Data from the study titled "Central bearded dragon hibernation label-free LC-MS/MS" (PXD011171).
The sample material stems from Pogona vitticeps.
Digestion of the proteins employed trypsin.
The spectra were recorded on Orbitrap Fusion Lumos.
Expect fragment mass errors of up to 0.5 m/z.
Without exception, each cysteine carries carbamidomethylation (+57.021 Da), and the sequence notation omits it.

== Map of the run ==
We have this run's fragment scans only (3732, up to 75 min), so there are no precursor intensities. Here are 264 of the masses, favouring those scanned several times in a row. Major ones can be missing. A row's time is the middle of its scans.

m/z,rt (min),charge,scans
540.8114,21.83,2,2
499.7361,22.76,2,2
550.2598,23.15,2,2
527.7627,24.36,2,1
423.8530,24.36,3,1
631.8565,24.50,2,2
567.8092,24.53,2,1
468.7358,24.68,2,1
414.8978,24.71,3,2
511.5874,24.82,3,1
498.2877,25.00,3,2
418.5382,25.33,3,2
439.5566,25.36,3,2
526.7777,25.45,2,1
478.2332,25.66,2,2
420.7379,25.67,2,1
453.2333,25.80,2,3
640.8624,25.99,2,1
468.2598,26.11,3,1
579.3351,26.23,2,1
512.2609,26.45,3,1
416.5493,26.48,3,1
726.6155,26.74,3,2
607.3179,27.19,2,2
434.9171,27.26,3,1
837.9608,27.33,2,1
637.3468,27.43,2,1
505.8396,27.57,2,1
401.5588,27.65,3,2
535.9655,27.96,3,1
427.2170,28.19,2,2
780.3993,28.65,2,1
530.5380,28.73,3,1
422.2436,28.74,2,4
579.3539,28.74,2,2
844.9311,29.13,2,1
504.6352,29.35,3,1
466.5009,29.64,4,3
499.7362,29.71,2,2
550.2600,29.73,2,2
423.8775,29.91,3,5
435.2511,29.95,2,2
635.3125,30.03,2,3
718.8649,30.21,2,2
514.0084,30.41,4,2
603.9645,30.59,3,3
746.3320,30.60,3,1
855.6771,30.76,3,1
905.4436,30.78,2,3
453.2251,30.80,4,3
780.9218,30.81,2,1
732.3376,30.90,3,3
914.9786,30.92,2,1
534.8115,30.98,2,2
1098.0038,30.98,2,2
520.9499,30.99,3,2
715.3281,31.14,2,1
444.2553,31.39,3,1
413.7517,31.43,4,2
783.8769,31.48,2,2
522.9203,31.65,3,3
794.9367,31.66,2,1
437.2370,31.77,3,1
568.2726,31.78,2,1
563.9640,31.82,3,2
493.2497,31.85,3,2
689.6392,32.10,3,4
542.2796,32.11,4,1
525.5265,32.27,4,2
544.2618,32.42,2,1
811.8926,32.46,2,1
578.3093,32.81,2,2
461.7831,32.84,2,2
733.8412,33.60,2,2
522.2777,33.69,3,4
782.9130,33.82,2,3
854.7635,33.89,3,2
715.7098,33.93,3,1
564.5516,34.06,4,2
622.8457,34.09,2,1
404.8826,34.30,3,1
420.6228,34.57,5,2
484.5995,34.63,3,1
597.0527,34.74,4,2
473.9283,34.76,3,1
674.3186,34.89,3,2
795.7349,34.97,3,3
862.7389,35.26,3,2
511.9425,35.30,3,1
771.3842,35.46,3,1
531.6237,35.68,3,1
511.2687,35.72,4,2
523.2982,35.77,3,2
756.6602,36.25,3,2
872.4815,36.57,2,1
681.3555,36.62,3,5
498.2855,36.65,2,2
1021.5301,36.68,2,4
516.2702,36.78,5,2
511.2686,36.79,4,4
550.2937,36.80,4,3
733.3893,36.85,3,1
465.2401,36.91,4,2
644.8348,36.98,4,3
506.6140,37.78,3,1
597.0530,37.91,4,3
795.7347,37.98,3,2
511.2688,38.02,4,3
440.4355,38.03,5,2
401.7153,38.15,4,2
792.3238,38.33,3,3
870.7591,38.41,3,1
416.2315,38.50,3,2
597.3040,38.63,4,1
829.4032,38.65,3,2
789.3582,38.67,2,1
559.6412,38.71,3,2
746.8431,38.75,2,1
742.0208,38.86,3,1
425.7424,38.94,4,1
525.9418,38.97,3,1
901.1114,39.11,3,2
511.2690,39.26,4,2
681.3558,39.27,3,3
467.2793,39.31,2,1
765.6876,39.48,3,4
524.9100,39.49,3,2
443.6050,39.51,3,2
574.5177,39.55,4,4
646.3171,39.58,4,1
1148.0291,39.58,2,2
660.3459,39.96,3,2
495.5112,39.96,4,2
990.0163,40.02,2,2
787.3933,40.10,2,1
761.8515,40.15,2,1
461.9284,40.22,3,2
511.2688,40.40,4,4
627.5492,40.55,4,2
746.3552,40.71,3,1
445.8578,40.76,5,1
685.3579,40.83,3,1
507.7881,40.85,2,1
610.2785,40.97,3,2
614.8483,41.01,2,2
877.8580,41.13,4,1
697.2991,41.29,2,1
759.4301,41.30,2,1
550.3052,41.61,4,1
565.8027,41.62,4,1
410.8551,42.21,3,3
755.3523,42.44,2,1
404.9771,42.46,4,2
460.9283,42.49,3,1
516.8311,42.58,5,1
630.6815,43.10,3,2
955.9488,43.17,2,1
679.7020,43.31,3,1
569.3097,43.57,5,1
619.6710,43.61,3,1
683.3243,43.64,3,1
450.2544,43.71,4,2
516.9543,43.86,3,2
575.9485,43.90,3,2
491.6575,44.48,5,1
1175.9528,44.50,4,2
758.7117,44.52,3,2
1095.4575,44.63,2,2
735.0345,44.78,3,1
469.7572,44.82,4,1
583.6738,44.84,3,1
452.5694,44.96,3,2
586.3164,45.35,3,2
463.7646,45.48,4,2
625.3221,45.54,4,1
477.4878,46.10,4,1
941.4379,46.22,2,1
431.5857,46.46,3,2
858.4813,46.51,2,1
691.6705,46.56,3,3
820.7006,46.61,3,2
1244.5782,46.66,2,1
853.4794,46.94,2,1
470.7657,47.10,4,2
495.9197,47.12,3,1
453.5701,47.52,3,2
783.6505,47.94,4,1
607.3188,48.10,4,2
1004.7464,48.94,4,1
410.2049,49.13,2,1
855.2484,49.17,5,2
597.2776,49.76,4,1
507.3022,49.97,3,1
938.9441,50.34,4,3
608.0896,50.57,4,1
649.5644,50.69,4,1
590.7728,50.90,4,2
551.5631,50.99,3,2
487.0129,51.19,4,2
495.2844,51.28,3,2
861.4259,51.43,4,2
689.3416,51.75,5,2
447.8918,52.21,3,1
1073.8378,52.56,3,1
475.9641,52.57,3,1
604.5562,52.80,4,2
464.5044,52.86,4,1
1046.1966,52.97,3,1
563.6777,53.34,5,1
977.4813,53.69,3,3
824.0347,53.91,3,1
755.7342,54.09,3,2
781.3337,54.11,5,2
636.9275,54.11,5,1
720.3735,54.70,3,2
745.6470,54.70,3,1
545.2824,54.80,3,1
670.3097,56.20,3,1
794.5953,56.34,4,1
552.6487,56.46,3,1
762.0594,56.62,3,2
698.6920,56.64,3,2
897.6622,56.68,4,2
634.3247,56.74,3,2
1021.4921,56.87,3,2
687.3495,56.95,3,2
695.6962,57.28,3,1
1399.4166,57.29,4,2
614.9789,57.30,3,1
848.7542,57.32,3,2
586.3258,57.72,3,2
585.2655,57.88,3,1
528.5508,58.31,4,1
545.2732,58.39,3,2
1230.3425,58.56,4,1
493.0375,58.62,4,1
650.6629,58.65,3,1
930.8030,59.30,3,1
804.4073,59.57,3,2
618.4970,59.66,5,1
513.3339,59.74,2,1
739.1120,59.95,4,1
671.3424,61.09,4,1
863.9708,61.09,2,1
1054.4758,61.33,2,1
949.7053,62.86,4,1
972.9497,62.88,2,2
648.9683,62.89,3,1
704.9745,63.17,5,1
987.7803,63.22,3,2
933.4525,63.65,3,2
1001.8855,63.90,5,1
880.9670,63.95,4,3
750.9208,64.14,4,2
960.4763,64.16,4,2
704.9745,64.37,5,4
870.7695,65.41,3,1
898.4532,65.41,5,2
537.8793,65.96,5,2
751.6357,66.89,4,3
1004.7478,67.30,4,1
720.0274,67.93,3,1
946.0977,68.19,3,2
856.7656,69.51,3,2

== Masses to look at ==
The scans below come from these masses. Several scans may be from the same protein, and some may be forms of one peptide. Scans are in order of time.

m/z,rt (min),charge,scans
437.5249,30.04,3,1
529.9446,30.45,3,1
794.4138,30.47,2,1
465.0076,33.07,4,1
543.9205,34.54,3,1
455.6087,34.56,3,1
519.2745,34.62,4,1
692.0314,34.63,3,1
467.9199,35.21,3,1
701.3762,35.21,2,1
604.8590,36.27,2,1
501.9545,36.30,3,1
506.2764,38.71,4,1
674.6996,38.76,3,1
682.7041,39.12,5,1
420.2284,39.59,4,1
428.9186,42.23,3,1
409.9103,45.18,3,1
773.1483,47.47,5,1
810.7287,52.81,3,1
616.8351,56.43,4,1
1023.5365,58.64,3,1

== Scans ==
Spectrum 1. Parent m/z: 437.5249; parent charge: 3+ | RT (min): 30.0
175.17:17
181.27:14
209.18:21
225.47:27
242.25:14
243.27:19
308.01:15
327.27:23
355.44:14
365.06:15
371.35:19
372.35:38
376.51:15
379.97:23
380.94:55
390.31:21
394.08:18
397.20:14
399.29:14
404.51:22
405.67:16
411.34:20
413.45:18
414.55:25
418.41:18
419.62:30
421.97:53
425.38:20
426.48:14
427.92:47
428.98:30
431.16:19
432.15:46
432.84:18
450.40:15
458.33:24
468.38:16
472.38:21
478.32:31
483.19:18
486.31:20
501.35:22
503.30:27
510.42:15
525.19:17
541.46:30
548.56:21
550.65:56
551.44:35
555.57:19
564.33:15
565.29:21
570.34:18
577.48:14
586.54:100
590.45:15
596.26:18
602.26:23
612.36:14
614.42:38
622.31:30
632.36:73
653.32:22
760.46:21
Leading candidate: SRSFSGSTEEHS, 0.99
Source protein: Small glutamine-rich tetratricopeptide repeat-containing protein beta isoform X1 (SGTB, A0A6J0SSJ4)
Fragment annotation: y2 (243.27) | y3 (372.35) | y4 (501.35) | y5 (602.26) | y11^2 (612.36) | b4 (478.32) | b5 (565.29) | b6 (622.31) | b7^2 (355.44)

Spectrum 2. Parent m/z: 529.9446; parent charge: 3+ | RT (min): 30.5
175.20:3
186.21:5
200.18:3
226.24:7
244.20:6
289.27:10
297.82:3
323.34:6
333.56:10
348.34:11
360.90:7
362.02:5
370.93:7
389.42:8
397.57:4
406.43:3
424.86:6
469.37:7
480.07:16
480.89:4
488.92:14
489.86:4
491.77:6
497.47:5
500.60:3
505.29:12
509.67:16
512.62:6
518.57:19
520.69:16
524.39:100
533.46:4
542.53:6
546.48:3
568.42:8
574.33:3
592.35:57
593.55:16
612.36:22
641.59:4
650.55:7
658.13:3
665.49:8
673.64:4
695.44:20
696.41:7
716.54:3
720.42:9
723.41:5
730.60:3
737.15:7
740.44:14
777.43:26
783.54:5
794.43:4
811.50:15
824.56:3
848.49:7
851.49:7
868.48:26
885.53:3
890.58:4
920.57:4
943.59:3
Leading candidate: QIRVDQAGKSSENR, 0.99
Source protein: Cold-inducible RNA-binding protein (CIRBP, A0A6J0TMW4)
Fragment annotation: y1 (175.20) | y2 (289.27) | y4 (505.29) | y5 (592.35) | y6 (720.42) | y7 (777.43) | y7^2 (389.42) | y8 (848.49) | y8^2 (424.86) | y9^2 (488.92) | y10^2 (546.48) | y13^2 (730.60) | b4 (497.47) | b5 (612.36) | b6 (740.44) | b7 (811.50) | b7^2 (406.43) | b8 (868.48) | b10^2 (542.53) | b12^2 (650.55) | y5-H2O (574.33) | b6-NH3 (723.41) | b8-NH3 (851.49) | precursor-H2O^3 (524.39) | y5 iso1 (593.55)

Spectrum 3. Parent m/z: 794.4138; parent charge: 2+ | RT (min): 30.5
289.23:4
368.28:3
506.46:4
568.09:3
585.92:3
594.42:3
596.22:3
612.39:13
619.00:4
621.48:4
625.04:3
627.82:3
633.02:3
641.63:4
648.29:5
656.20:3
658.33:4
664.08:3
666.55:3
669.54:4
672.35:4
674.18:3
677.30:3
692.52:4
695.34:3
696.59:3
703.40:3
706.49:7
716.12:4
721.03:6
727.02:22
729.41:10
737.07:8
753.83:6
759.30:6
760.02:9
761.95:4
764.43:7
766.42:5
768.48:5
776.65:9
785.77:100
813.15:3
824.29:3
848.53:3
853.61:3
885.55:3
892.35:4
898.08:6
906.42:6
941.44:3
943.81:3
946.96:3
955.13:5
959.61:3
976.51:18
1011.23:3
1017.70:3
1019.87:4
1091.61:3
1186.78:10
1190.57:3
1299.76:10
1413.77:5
Same neutral mass as scan 2, in a different charge state and at about the same time. Recurring here: that scan's b5, y2 and y8.
Leading candidate: QIRVDQAGKSSENR, 0.99
Source protein: Cold-inducible RNA-binding protein (CIRBP, A0A6J0TMW4)
Fragment annotation: y2 (289.23) | y8 (848.53) | y9 (976.51) | y10 (1091.61) | y11 (1190.57) | b5 (612.39) | b12 (1299.76) | b13 (1413.77) | y6-NH3 (703.40) | b5-H2O (594.42) | precursor-H2O^2 (785.77)

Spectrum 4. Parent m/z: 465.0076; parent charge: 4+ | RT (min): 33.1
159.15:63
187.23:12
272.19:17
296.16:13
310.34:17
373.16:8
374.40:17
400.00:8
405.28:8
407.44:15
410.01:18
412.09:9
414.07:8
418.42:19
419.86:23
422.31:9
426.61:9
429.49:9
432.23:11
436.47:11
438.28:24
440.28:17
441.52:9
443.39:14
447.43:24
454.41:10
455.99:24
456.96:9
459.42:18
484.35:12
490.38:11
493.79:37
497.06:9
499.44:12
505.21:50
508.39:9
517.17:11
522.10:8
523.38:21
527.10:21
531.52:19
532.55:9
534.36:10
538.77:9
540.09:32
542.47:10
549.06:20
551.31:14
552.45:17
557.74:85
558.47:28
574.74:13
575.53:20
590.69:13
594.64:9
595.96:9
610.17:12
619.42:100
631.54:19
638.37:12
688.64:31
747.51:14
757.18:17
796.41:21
Leading candidate: SVSAHNLSADKKPLHPR, 0.99
Source protein: Metabotropic glycine receptor (GPR158, A0A6J0U8M7)
Fragment annotation: y2 (272.19) | y5 (619.42) | y6 (747.51) | y9^2 (531.52) | y10^2 (574.74) | y11^2 (631.54) | y12^2 (688.64) | y13^2 (757.18) | y13^3 (505.21) | y15^3 (557.74) | b2 (187.23) | b8 (796.41) | a2 (159.15)

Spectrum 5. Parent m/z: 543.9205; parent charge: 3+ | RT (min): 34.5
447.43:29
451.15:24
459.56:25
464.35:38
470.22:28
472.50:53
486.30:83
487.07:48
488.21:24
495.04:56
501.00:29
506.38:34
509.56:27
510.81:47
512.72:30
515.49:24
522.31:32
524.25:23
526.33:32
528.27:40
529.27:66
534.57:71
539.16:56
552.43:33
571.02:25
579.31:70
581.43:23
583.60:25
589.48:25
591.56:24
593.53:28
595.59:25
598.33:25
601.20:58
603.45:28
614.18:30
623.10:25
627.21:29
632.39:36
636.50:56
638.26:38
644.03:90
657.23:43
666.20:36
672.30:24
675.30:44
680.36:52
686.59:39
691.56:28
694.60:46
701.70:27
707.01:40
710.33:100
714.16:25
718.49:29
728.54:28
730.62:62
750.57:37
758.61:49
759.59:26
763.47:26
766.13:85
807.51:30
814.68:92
Leading candidate: LNNHKEAIMDCER, 0.99
Source protein: Small glutamine-rich tetratricopeptide repeat-containing protein beta isoform X1 (SGTB, A0A6J0SSJ4)
Fragment annotation: y3 (464.35) | y4 (579.31) | y5 (710.33) | b7 (807.51) | b9^2 (526.33) | b12^2 (728.54)

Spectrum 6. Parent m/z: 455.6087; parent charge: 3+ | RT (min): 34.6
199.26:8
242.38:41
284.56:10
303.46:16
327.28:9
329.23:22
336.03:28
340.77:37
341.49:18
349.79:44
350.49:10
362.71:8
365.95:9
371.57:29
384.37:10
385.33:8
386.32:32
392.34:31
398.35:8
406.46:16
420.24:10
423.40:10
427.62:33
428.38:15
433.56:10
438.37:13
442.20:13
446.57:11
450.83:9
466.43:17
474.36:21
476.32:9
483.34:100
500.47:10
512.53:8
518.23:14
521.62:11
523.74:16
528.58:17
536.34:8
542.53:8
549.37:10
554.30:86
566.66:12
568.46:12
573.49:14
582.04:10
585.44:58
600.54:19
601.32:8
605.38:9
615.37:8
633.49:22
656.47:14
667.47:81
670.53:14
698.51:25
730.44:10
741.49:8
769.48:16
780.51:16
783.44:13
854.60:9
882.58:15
Leading candidate: RTAQKIIAPPGGR, 0.99
Source protein: Dihydropyrimidinase-related protein 4 isoform X1 (DPYSL4, A0ABM5G1G1)
Fragment annotation: y4 (386.32) | y5 (483.34) | y5^2 (242.38) | y7 (667.47) | y8 (780.51) | b3 (329.23) | b5 (585.44) | b6 (698.51) | b6^2 (349.79) | b7^2 (406.46) | b8 (882.58) | b6-H2O^2 (340.77) | y6 or y11^2 (554.30)

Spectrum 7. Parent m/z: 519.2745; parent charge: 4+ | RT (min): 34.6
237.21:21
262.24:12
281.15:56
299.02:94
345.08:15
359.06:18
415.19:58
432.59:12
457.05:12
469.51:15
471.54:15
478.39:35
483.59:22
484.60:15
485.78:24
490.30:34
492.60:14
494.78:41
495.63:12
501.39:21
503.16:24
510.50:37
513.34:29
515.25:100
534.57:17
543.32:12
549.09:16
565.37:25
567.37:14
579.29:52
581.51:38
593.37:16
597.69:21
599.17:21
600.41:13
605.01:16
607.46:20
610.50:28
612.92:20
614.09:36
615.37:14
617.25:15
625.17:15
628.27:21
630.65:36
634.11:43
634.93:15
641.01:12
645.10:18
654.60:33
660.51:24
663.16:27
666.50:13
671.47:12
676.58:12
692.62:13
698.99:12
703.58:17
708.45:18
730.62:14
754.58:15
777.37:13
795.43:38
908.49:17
Leading candidate: VHTTKTVDGKVISETSESR, 0.99
Source protein: Keratin, type I cytoskeletal 18 (KRT18, A0A6J0SL64) (or a close relative)
Fragment annotation: y2 (262.24) | y4 (478.39) | y5 (579.29) | y6 (708.45) | y7 (795.43) | y8 (908.49) | y12^2 (654.60) | y14^2 (754.58) | b2 (237.21) | b5 (567.37) | b10^2 (534.57) | b18^3 (634.11) | y7-H2O (777.37)

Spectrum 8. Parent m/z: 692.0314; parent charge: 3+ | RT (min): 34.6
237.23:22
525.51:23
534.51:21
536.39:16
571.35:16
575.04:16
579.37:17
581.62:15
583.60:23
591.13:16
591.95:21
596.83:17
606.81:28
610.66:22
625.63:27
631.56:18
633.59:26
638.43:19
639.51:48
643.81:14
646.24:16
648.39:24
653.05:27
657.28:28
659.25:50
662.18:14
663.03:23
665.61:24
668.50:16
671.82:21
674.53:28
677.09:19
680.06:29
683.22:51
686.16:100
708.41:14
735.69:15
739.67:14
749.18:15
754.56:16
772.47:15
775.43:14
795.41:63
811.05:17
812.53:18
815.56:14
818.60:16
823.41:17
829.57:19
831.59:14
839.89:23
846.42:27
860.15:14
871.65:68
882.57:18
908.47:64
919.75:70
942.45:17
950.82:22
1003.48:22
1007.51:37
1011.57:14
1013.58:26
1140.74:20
The same neutral mass as scan 7, in a different charge state and at about the same time. The peaks in common include scan 7's b2, b10^2, y5, y6, y7, y8 and y14^2.
Leading candidate: VHTTKTVDGKVISETSESR, 0.99
Source protein: Keratin, type I cytoskeletal 18 (KRT18, A0A6J0SL64) (or a close relative)
Fragment annotation: y5 (579.37) | y6 (708.41) | y7 (795.41) | y8 (908.47) | y9 (1007.51) | y11^2 (596.83) | y14^2 (754.56) | y15^2 (818.60) | y17^2 (919.75) | y18^3 (659.25) | b2 (237.23) | b6 (668.50) | b8 (882.57) | b10^2 (534.51) | b18^2 (950.82) | b10-H2O^2 (525.51) | b11-H2O^2 (575.04) | b12-H2O^2 (631.56) | precursor-H2O^3 (686.16)

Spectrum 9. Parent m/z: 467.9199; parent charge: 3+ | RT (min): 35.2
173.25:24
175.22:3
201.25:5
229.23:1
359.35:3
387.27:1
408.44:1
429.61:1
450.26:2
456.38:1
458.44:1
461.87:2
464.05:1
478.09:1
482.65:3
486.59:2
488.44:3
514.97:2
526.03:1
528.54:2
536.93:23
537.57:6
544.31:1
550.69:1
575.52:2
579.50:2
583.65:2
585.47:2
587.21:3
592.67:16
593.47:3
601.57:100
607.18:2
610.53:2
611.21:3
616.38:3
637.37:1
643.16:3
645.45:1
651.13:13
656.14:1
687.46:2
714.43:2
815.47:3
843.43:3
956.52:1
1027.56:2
Leading candidate: TVETRQAQELAR, 0.99
Source protein: small monomeric GTPase (HRAS, A0A6J0SYC2)
Fragment annotation: y1 (175.22) | y3 (359.35) | y4 (488.44) | y5 (616.38) | y6 (687.46) | y7 (815.47) | y8^2 (486.59) | y9^2 (536.93) | y10^2 (601.57) | y11^2 (651.13) | b2 (201.25) | y10-H2O^2 (592.67) | a2 (173.25)

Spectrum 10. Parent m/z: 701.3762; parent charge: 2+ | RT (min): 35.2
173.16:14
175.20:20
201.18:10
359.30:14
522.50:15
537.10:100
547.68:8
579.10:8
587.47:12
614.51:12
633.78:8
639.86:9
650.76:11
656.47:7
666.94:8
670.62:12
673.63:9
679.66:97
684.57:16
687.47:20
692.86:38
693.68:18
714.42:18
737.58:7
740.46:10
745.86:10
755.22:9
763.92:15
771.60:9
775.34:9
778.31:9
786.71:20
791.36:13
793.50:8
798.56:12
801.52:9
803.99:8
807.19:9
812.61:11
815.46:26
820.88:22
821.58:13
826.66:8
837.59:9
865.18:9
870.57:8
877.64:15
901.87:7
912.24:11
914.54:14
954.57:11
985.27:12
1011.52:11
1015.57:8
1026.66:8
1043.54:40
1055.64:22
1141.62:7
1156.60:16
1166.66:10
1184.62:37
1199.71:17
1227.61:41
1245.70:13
Same neutral mass as scan 9, at another charge and at about the same time. The peaks in common include that scan's b2, y1, y3, y6, y7 and y9^2.
Leading candidate: TVETRQAQELAR, 0.99
Source protein: small monomeric GTPase (HRAS, A0A6J0SYC2)
Fragment annotation: y1 (175.20) | y3 (359.30) | y6 (687.47) | y7 (815.46) | y9^2 (537.10) | b2 (201.18) | b5 (587.47) | b8 (914.54) | b9 (1043.54) | b9^2 (522.50) | b10 (1156.60) | b10^2 (579.10) | b11 (1227.61) | b11^2 (614.51) | y8-NH3 (954.57) | y9-NH3 (1055.64) | y10-NH3 (1184.62) | b9-NH3 (1026.66) | a2 (173.16) | a9 (1015.57) | a11 (1199.71) | precursor-H2O^2 (692.86)

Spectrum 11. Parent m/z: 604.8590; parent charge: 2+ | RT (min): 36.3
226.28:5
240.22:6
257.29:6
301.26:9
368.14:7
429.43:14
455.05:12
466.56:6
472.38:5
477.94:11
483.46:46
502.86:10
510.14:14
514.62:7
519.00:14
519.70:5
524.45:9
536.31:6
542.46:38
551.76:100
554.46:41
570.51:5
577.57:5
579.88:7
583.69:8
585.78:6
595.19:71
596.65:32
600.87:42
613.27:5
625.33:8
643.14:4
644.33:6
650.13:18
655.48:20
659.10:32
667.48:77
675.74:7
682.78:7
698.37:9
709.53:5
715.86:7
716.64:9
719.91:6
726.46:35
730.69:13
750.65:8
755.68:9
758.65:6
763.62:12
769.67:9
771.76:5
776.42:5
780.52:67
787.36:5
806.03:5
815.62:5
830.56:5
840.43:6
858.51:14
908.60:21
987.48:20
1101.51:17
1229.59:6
Against scan 6, this peptide measures about 156.10 Da lighter. Shared peaks include that scan's y5, y7 and y8. Moved by the same mass: scan 6's b5 to 429.43 (b4 here), b6 to 542.46 (b5 here), b8 to 726.46 (b7 here).
Leading candidate: TAQKIIAPPGGR, 0.99
Source protein: Dihydropyrimidinase-related protein 4 isoform X1 (DPYSL4, A0ABM5G1G1)
Fragment annotation: y5 (483.46) | y6 (554.46) | y7 (667.48) | y8 (780.52) | y9 (908.60) | y9^2 (455.05) | y10^2 (519.00) | b3 (301.26) | b4 (429.43) | b5 (542.46) | b6 (655.48) | b7 (726.46) | y4-H2O (368.14) | y8-NH3 (763.62) | b5-H2O (524.45) | b7-NH3 (709.53)

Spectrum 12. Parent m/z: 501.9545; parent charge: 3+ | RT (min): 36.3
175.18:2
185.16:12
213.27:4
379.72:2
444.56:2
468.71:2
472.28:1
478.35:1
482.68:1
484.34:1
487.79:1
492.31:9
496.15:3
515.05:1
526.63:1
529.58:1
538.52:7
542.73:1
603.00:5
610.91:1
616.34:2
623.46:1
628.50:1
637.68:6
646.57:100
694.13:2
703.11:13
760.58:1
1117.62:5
Leading candidate: VISETSESRVLKR, 0.99
Source protein: Keratin, type I cytoskeletal 18 (KRT18, A0A6J0SL64) (or a close relative)
Fragment annotation: y1 (175.18) | y9^2 (538.52) | y10^2 (603.00) | y11^2 (646.57) | y12^2 (703.11) | b2 (213.27) | y11-H2O^2 (637.68) | y12-H2O^2 (694.13) | a2 (185.16) | precursor-H2O^3 (496.15)

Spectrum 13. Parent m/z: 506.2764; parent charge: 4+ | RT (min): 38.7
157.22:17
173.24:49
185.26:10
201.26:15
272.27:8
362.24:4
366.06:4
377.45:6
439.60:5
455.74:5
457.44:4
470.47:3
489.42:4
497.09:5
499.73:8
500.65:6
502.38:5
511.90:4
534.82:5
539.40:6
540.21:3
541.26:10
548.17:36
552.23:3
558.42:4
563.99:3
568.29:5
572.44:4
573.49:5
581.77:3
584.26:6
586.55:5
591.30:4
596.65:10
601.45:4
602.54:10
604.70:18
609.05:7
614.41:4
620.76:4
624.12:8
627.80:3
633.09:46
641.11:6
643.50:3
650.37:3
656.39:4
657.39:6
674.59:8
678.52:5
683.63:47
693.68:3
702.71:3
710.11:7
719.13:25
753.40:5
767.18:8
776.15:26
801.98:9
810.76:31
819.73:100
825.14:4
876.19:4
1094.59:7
Leading candidate: SIALSNATGLSSNKTSKSQK, 0.99
Source protein: Metabotropic glycine receptor (GPR158, A0A6J0U8M7)
Fragment annotation: y3 (362.24) | y6 (678.52) | y10 (1094.59) | y10^2 (548.17) | y11^2 (604.70) | y12^2 (633.09) | y13^2 (683.63) | y14^2 (719.13) | y15^2 (776.15) | y16^2 (819.73) | y17^2 (876.19) | b2 (201.26) | b3 (272.27) | b6 (586.55) | b7 (657.39) | b13^2 (609.05) | y12-H2O^2 (624.12) | y13-H2O^2 (674.59) | y16-H2O^2 (810.76) | b6-H2O (568.29) | a2 (173.24) | b16^2 or y15-H2O^2 (767.18)

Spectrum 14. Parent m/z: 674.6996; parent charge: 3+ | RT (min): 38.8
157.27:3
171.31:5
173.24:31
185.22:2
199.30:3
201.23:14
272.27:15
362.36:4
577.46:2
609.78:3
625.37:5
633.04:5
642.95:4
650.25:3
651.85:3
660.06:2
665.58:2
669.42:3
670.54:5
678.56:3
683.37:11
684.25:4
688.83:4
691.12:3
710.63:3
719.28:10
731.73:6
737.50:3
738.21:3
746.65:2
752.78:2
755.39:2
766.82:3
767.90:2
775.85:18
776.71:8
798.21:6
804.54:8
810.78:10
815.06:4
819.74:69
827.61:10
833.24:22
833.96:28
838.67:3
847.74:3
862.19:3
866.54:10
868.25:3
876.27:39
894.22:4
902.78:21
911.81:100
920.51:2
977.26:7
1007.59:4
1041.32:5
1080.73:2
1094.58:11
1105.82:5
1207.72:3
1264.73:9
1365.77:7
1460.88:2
Same neutral mass as scan 13, in a different charge state and at about the same time. Shared peaks include scan 13's y6, y10, y12^2, y13^2, y14^2, y15^2, y16^2 and y17^2.
Leading candidate: SIALSNATGLSSNKTSKSQK, 0.99
Source protein: Metabotropic glycine receptor (GPR158, A0A6J0U8M7)
Fragment annotation: y3 (362.36) | y5 (577.46) | y6 (678.56) | y8 (920.51) | y9 (1007.59) | y10 (1094.58) | y11 (1207.72) | y12 (1264.73) | y12^2 (633.04) | y13 (1365.77) | y13^2 (683.37) | y14^2 (719.28) | y15^2 (775.85) | y16^2 (819.74) | y17^2 (876.27) | y18^2 (911.81) | b2 (201.23) | b3 (272.27) | y18-H2O^2 (902.78) | a2 (173.24) | y16-H2O^2 or y16-NH3^2 (810.78)

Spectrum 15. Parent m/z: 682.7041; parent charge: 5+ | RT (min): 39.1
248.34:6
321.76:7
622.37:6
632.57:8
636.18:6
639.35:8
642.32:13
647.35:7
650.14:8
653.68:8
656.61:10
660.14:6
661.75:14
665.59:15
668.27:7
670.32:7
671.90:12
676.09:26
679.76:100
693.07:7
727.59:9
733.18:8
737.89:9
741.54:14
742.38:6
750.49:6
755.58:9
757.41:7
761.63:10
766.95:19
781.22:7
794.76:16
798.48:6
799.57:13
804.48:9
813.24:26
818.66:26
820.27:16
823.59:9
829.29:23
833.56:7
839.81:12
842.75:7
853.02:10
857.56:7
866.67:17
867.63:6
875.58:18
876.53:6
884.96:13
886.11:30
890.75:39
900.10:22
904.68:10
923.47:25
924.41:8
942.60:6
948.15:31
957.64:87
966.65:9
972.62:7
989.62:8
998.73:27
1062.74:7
Leading candidate: CGETGHVAINCSKTSEVNCYRCGESGHLAR, 0.90
Source protein: CCHC-type zinc finger nucleic acid binding protein (CNBP, A0A6J0UBS2)
Fragment annotation: y15^2 (904.68) | y16^2 (948.15) | y17^2 (998.73) | y18^2 (1062.74) | y19^3 (737.89) | y21^3 (829.29) | y23^3 (890.75) | b6 (642.32) | b6^2 (321.76) | b16^2 (866.67) | y6-H2O (622.37)

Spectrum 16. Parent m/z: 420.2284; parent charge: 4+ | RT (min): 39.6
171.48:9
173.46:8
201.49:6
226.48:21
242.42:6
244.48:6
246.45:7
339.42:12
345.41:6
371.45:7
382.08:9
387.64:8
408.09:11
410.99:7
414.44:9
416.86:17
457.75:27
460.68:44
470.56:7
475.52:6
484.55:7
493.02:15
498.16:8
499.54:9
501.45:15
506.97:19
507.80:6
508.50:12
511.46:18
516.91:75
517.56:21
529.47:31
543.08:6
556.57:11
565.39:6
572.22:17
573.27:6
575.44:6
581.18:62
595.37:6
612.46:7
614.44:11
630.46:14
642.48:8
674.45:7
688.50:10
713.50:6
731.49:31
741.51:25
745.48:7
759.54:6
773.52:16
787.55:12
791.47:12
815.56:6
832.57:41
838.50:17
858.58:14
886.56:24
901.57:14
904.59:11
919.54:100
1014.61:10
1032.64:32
Leading candidate: none found

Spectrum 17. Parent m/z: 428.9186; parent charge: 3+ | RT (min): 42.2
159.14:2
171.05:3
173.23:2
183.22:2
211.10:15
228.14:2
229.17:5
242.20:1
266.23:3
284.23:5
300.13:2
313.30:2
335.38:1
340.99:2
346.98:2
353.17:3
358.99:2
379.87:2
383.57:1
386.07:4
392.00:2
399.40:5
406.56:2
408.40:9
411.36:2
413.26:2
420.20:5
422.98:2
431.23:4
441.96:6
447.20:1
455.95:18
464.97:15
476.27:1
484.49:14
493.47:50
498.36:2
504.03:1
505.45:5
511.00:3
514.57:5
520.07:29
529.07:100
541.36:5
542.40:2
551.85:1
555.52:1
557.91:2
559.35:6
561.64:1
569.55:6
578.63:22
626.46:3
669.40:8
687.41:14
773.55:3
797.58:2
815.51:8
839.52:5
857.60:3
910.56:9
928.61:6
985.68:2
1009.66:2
Leading candidate: [Acetyl]-SVAGLKKQFHK, 0.99
Source protein: Endophilin-A1 isoform X2 (SH3GL2, A0ABM5FRX4)
Fragment annotation: y2 (284.23) | y3 (431.23) | y4 (559.35) | y5 (687.41) | y6 (815.51) | y6^2 (408.40) | y7 (928.61) | y7^2 (464.97) | y8 (985.68) | y8^2 (493.47) | y9^2 (529.07) | y10^2 (578.63) | b2 (229.17) | b3 (300.13) | y2-H2O (266.23) | y4-H2O (541.36) | y7-H2O^2 (455.95) | y8-H2O^2 (484.49) | b2-H2O (211.10) | precursor-H2O^3 (422.98) | y4-H2O iso1 (542.40)

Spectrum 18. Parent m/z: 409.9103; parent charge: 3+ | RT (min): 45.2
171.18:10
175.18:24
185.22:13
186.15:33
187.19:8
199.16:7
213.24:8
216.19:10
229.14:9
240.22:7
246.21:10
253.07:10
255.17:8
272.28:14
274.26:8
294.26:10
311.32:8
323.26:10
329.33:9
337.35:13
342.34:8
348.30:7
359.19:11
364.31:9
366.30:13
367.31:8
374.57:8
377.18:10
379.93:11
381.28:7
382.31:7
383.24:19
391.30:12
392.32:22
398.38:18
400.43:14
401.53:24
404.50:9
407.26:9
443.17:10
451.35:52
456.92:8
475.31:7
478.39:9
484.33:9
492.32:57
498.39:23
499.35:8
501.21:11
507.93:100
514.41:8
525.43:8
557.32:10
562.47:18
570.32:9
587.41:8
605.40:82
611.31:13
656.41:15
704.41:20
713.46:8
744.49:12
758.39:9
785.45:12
Leading candidate: NVLVESARLAR, 0.99
Source protein: Glutamine amidotransferase-like class 1 domain-containing protein 3, mitochondrial isoform X2 (LOC110073857, A0A6J0SS37)
Fragment annotation: y1 (175.18) | y2 (246.21) | y3 (359.19) | y6^2 (337.35) | y8^2 (451.35) | y9^2 (507.93) | y10^2 (557.32) | b7 (713.46) | y2-NH3 (229.14) | y3-NH3 (342.34) | b7-H2O^2 (348.30) | a2 (186.15)

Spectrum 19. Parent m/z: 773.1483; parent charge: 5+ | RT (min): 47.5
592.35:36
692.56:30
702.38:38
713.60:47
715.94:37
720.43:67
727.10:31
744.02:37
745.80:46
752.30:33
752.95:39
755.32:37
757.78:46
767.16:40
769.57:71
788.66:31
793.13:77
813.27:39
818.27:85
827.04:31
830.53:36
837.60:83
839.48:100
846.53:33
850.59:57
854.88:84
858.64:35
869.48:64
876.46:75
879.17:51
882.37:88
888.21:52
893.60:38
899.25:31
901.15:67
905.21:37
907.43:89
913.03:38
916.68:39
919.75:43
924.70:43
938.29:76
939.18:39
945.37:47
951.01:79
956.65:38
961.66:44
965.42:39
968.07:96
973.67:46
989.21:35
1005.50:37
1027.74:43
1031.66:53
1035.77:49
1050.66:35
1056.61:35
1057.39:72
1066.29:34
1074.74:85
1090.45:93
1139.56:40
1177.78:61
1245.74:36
Leading candidate: MSLDFTSDNPQHNGGISNATTPKRTGAPMDQPCCR, 0.99
Source protein: Endophilin-A1 isoform X2 (SH3GL2, A0ABM5FRX4)
Fragment annotation: y4 (592.35) | y5 (720.43) | y19^2 (1074.74)

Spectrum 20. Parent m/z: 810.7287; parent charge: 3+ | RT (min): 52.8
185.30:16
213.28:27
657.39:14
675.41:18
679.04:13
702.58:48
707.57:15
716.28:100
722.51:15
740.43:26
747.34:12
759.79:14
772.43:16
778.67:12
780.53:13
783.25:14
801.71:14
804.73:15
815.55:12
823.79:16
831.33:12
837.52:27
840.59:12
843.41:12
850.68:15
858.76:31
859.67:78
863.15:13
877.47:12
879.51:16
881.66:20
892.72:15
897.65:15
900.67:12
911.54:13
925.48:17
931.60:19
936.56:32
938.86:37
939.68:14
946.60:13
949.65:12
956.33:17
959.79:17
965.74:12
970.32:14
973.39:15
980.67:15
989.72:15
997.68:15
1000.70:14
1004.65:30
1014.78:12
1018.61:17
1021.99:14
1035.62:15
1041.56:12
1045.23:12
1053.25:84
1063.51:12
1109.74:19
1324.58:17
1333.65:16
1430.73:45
Leading candidate: LVLPMDDSEPPSNVVDNARHGPA, 0.99
Source protein: Sodium/hydrogen exchanger (SLC9A6, A0ABM5EWS4)
Fragment annotation: y7 (722.51) | y8 (837.52) | y9 (936.56) | y10 (1035.62) | y13 (1333.65) | y14 (1430.73) | y14^2 (716.28) | y15^2 (780.53) | y17^2 (881.66) | y19^2 (1004.65) | y20^2 (1053.25) | y20^3 (702.58) | y21^2 (1109.74) | y21^3 (740.43) | b2 (213.28) | b9 (1000.70) | y10-NH3 (1018.61) | a2 (185.30) | y18^2 or b18-H2O^2 (938.86)

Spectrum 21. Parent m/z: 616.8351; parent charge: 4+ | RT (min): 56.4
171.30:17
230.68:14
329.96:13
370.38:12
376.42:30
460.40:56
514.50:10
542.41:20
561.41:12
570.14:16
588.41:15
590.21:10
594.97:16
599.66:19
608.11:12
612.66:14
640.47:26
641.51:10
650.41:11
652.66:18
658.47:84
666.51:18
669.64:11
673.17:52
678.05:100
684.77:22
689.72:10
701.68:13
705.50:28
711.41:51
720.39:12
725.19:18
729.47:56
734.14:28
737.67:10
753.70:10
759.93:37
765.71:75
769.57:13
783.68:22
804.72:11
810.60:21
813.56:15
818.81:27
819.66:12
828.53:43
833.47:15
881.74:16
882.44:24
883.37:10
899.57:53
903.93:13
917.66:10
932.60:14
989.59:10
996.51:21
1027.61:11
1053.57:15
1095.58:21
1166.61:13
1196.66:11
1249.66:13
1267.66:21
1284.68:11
Leading candidate: GLYDGPVHDVIVTAKAVAPTPTSR, 0.98
Source protein: Dihydropyrimidinase-related protein 4 isoform X1 (DPYSL4, A0ABM5G1G1)
Fragment annotation: y4 (460.40) | y4^2 (230.68) | y5 (561.41) | y6 (658.47) | y6^2 (329.96) | y7 (729.47) | y8 (828.53) | y9 (899.57) | y10 (1027.61) | y10^2 (514.50) | y16^2 (813.56) | y20^3 (673.17) | y22^3 (765.71) | b2 (171.30) | b10 (1053.57) | b11 (1166.61) | b15^2 (783.68) | b18^2 (903.93) | y16-H2O^2 (804.72) | y21^3 or y7-H2O (711.41) | y17^2 or y9-NH3 (882.44) | precursor-H2O^4 (612.66)

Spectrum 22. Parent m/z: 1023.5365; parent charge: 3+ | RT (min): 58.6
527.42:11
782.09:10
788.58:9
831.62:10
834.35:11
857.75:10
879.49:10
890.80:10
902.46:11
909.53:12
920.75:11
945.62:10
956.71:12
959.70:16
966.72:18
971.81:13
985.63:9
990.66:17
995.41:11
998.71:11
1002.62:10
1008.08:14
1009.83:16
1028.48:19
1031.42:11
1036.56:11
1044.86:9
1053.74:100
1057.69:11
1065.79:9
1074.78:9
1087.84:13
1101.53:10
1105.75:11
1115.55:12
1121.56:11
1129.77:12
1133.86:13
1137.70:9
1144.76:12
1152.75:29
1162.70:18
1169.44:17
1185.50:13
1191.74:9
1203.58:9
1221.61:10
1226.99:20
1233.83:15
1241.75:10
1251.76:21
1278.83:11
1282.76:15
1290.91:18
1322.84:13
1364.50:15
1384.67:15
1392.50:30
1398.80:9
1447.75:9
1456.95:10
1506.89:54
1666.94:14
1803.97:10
Leading candidate: GVQGFQDYIEKHCPSAVVPVELQKLAR, 0.99
Source protein: Constitutive coactivator of PPAR-gamma-like protein 1 isoform X1 (FAM120A, A0A6J0UJ62)
Fragment annotation: y8 (956.71) | y9 (1053.74) | y9^2 (527.42) | y10 (1152.75) | y11 (1251.76) | y12 (1322.84) | y14 (1506.89) | y15 (1666.94) | y16 (1803.97) | y16^2 (902.46) | y17^2 (966.72) | y18^2 (1031.42) | y19^2 (1087.84) | y20^2 (1169.44) | y21^2 (1226.99) | y22^2 (1290.91) | y23^2 (1364.50) | y24^2 (1392.50) | y25^2 (1456.95) | y25^3 (971.81) | b13^2 (782.09) | b16^2 (909.53) | y11-H2O (1233.83) | b12-H2O (1384.67) | b26^2 or y25-H2O^2 (1447.75)

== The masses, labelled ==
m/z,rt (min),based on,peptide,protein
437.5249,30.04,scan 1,SRSFSGSTEEHS,SGTB
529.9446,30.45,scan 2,QIRVDQAGKSSENR,CIRBP
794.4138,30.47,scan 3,QIRVDQAGKSSENR,CIRBP
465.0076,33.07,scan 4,SVSAHNLSADKKPLHPR,GPR158
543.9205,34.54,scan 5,LNNHKEAIMDCER,SGTB
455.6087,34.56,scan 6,RTAQKIIAPPGGR,DPYSL4
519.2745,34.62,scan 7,VHTTKTVDGKVISETSESR,KRT18 (or a close relative)
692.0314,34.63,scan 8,VHTTKTVDGKVISETSESR,KRT18 (or a close relative)
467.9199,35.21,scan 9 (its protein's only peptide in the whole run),TVETRQAQELAR,HRAS (rests on one peptide)
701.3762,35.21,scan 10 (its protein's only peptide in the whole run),TVETRQAQELAR,HRAS (rests on one peptide)
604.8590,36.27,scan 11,TAQKIIAPPGGR,DPYSL4
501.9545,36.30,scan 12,VISETSESRVLKR,KRT18 (or a close relative)
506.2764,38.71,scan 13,SIALSNATGLSSNKTSKSQK,GPR158
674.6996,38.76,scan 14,SIALSNATGLSSNKTSKSQK,GPR158
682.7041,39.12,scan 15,CGETGHVAINCSKTSEVNCYRCGESGHLAR,CNBP
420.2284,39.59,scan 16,unknown,-
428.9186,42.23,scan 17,[Acetyl]-SVAGLKKQFHK,SH3GL2
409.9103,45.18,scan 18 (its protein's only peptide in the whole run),NVLVESARLAR,"Glutamine amidotransferase-like class 1 domain-containing protein 3, mitochondrial isoform X2 (A0A6J0SS37) (rests on one peptide)"
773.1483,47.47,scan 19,MSLDFTSDNPQHNGGISNATTPKRTGAPMDQPCCR,SH3GL2
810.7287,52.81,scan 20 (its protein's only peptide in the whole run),LVLPMDDSEPPSNVVDNARHGPA,SLC9A6 (rests on one peptide)
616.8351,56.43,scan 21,GLYDGPVHDVIVTAKAVAPTPTSR,DPYSL4
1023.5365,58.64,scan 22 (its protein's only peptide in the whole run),GVQGFQDYIEKHCPSAVVPVELQKLAR,FAM120A (rests on one peptide)

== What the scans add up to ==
- Scans 1 and 5: 2 peptides of Small glutamine-rich tetratricopeptide repeat-containing protein beta isoform X1 (SGTB, A0A6J0SSJ4). These scans cover residues 280-292 and 441-452 of its 452 residues.
- Scans 4, 13 and 14: 2 peptides of Metabotropic glycine receptor (GPR158, A0A6J0U8M7). These scans cover residues 877-893 and 1182-1201 of its 1201 residues.
- Scans 6, 11 and 21: 3 peptides of Dihydropyrimidinase-related protein 4 isoform X1 (DPYSL4, A0ABM5G1G1). These scans cover residues 612-635 and 670-682 of its 689 residues.
- Scans 7, 8 and 12: 2 peptides of Keratin, type I cytoskeletal 18 (KRT18, A0A6J0SL64). These scans cover residues 415-437 of its 437 residues.
- Scans 17 and 19: 2 peptides of Endophilin-A1 isoform X2 (SH3GL2, A0ABM5FRX4). These scans cover residues 2-12 and 261-295 of its 351 residues.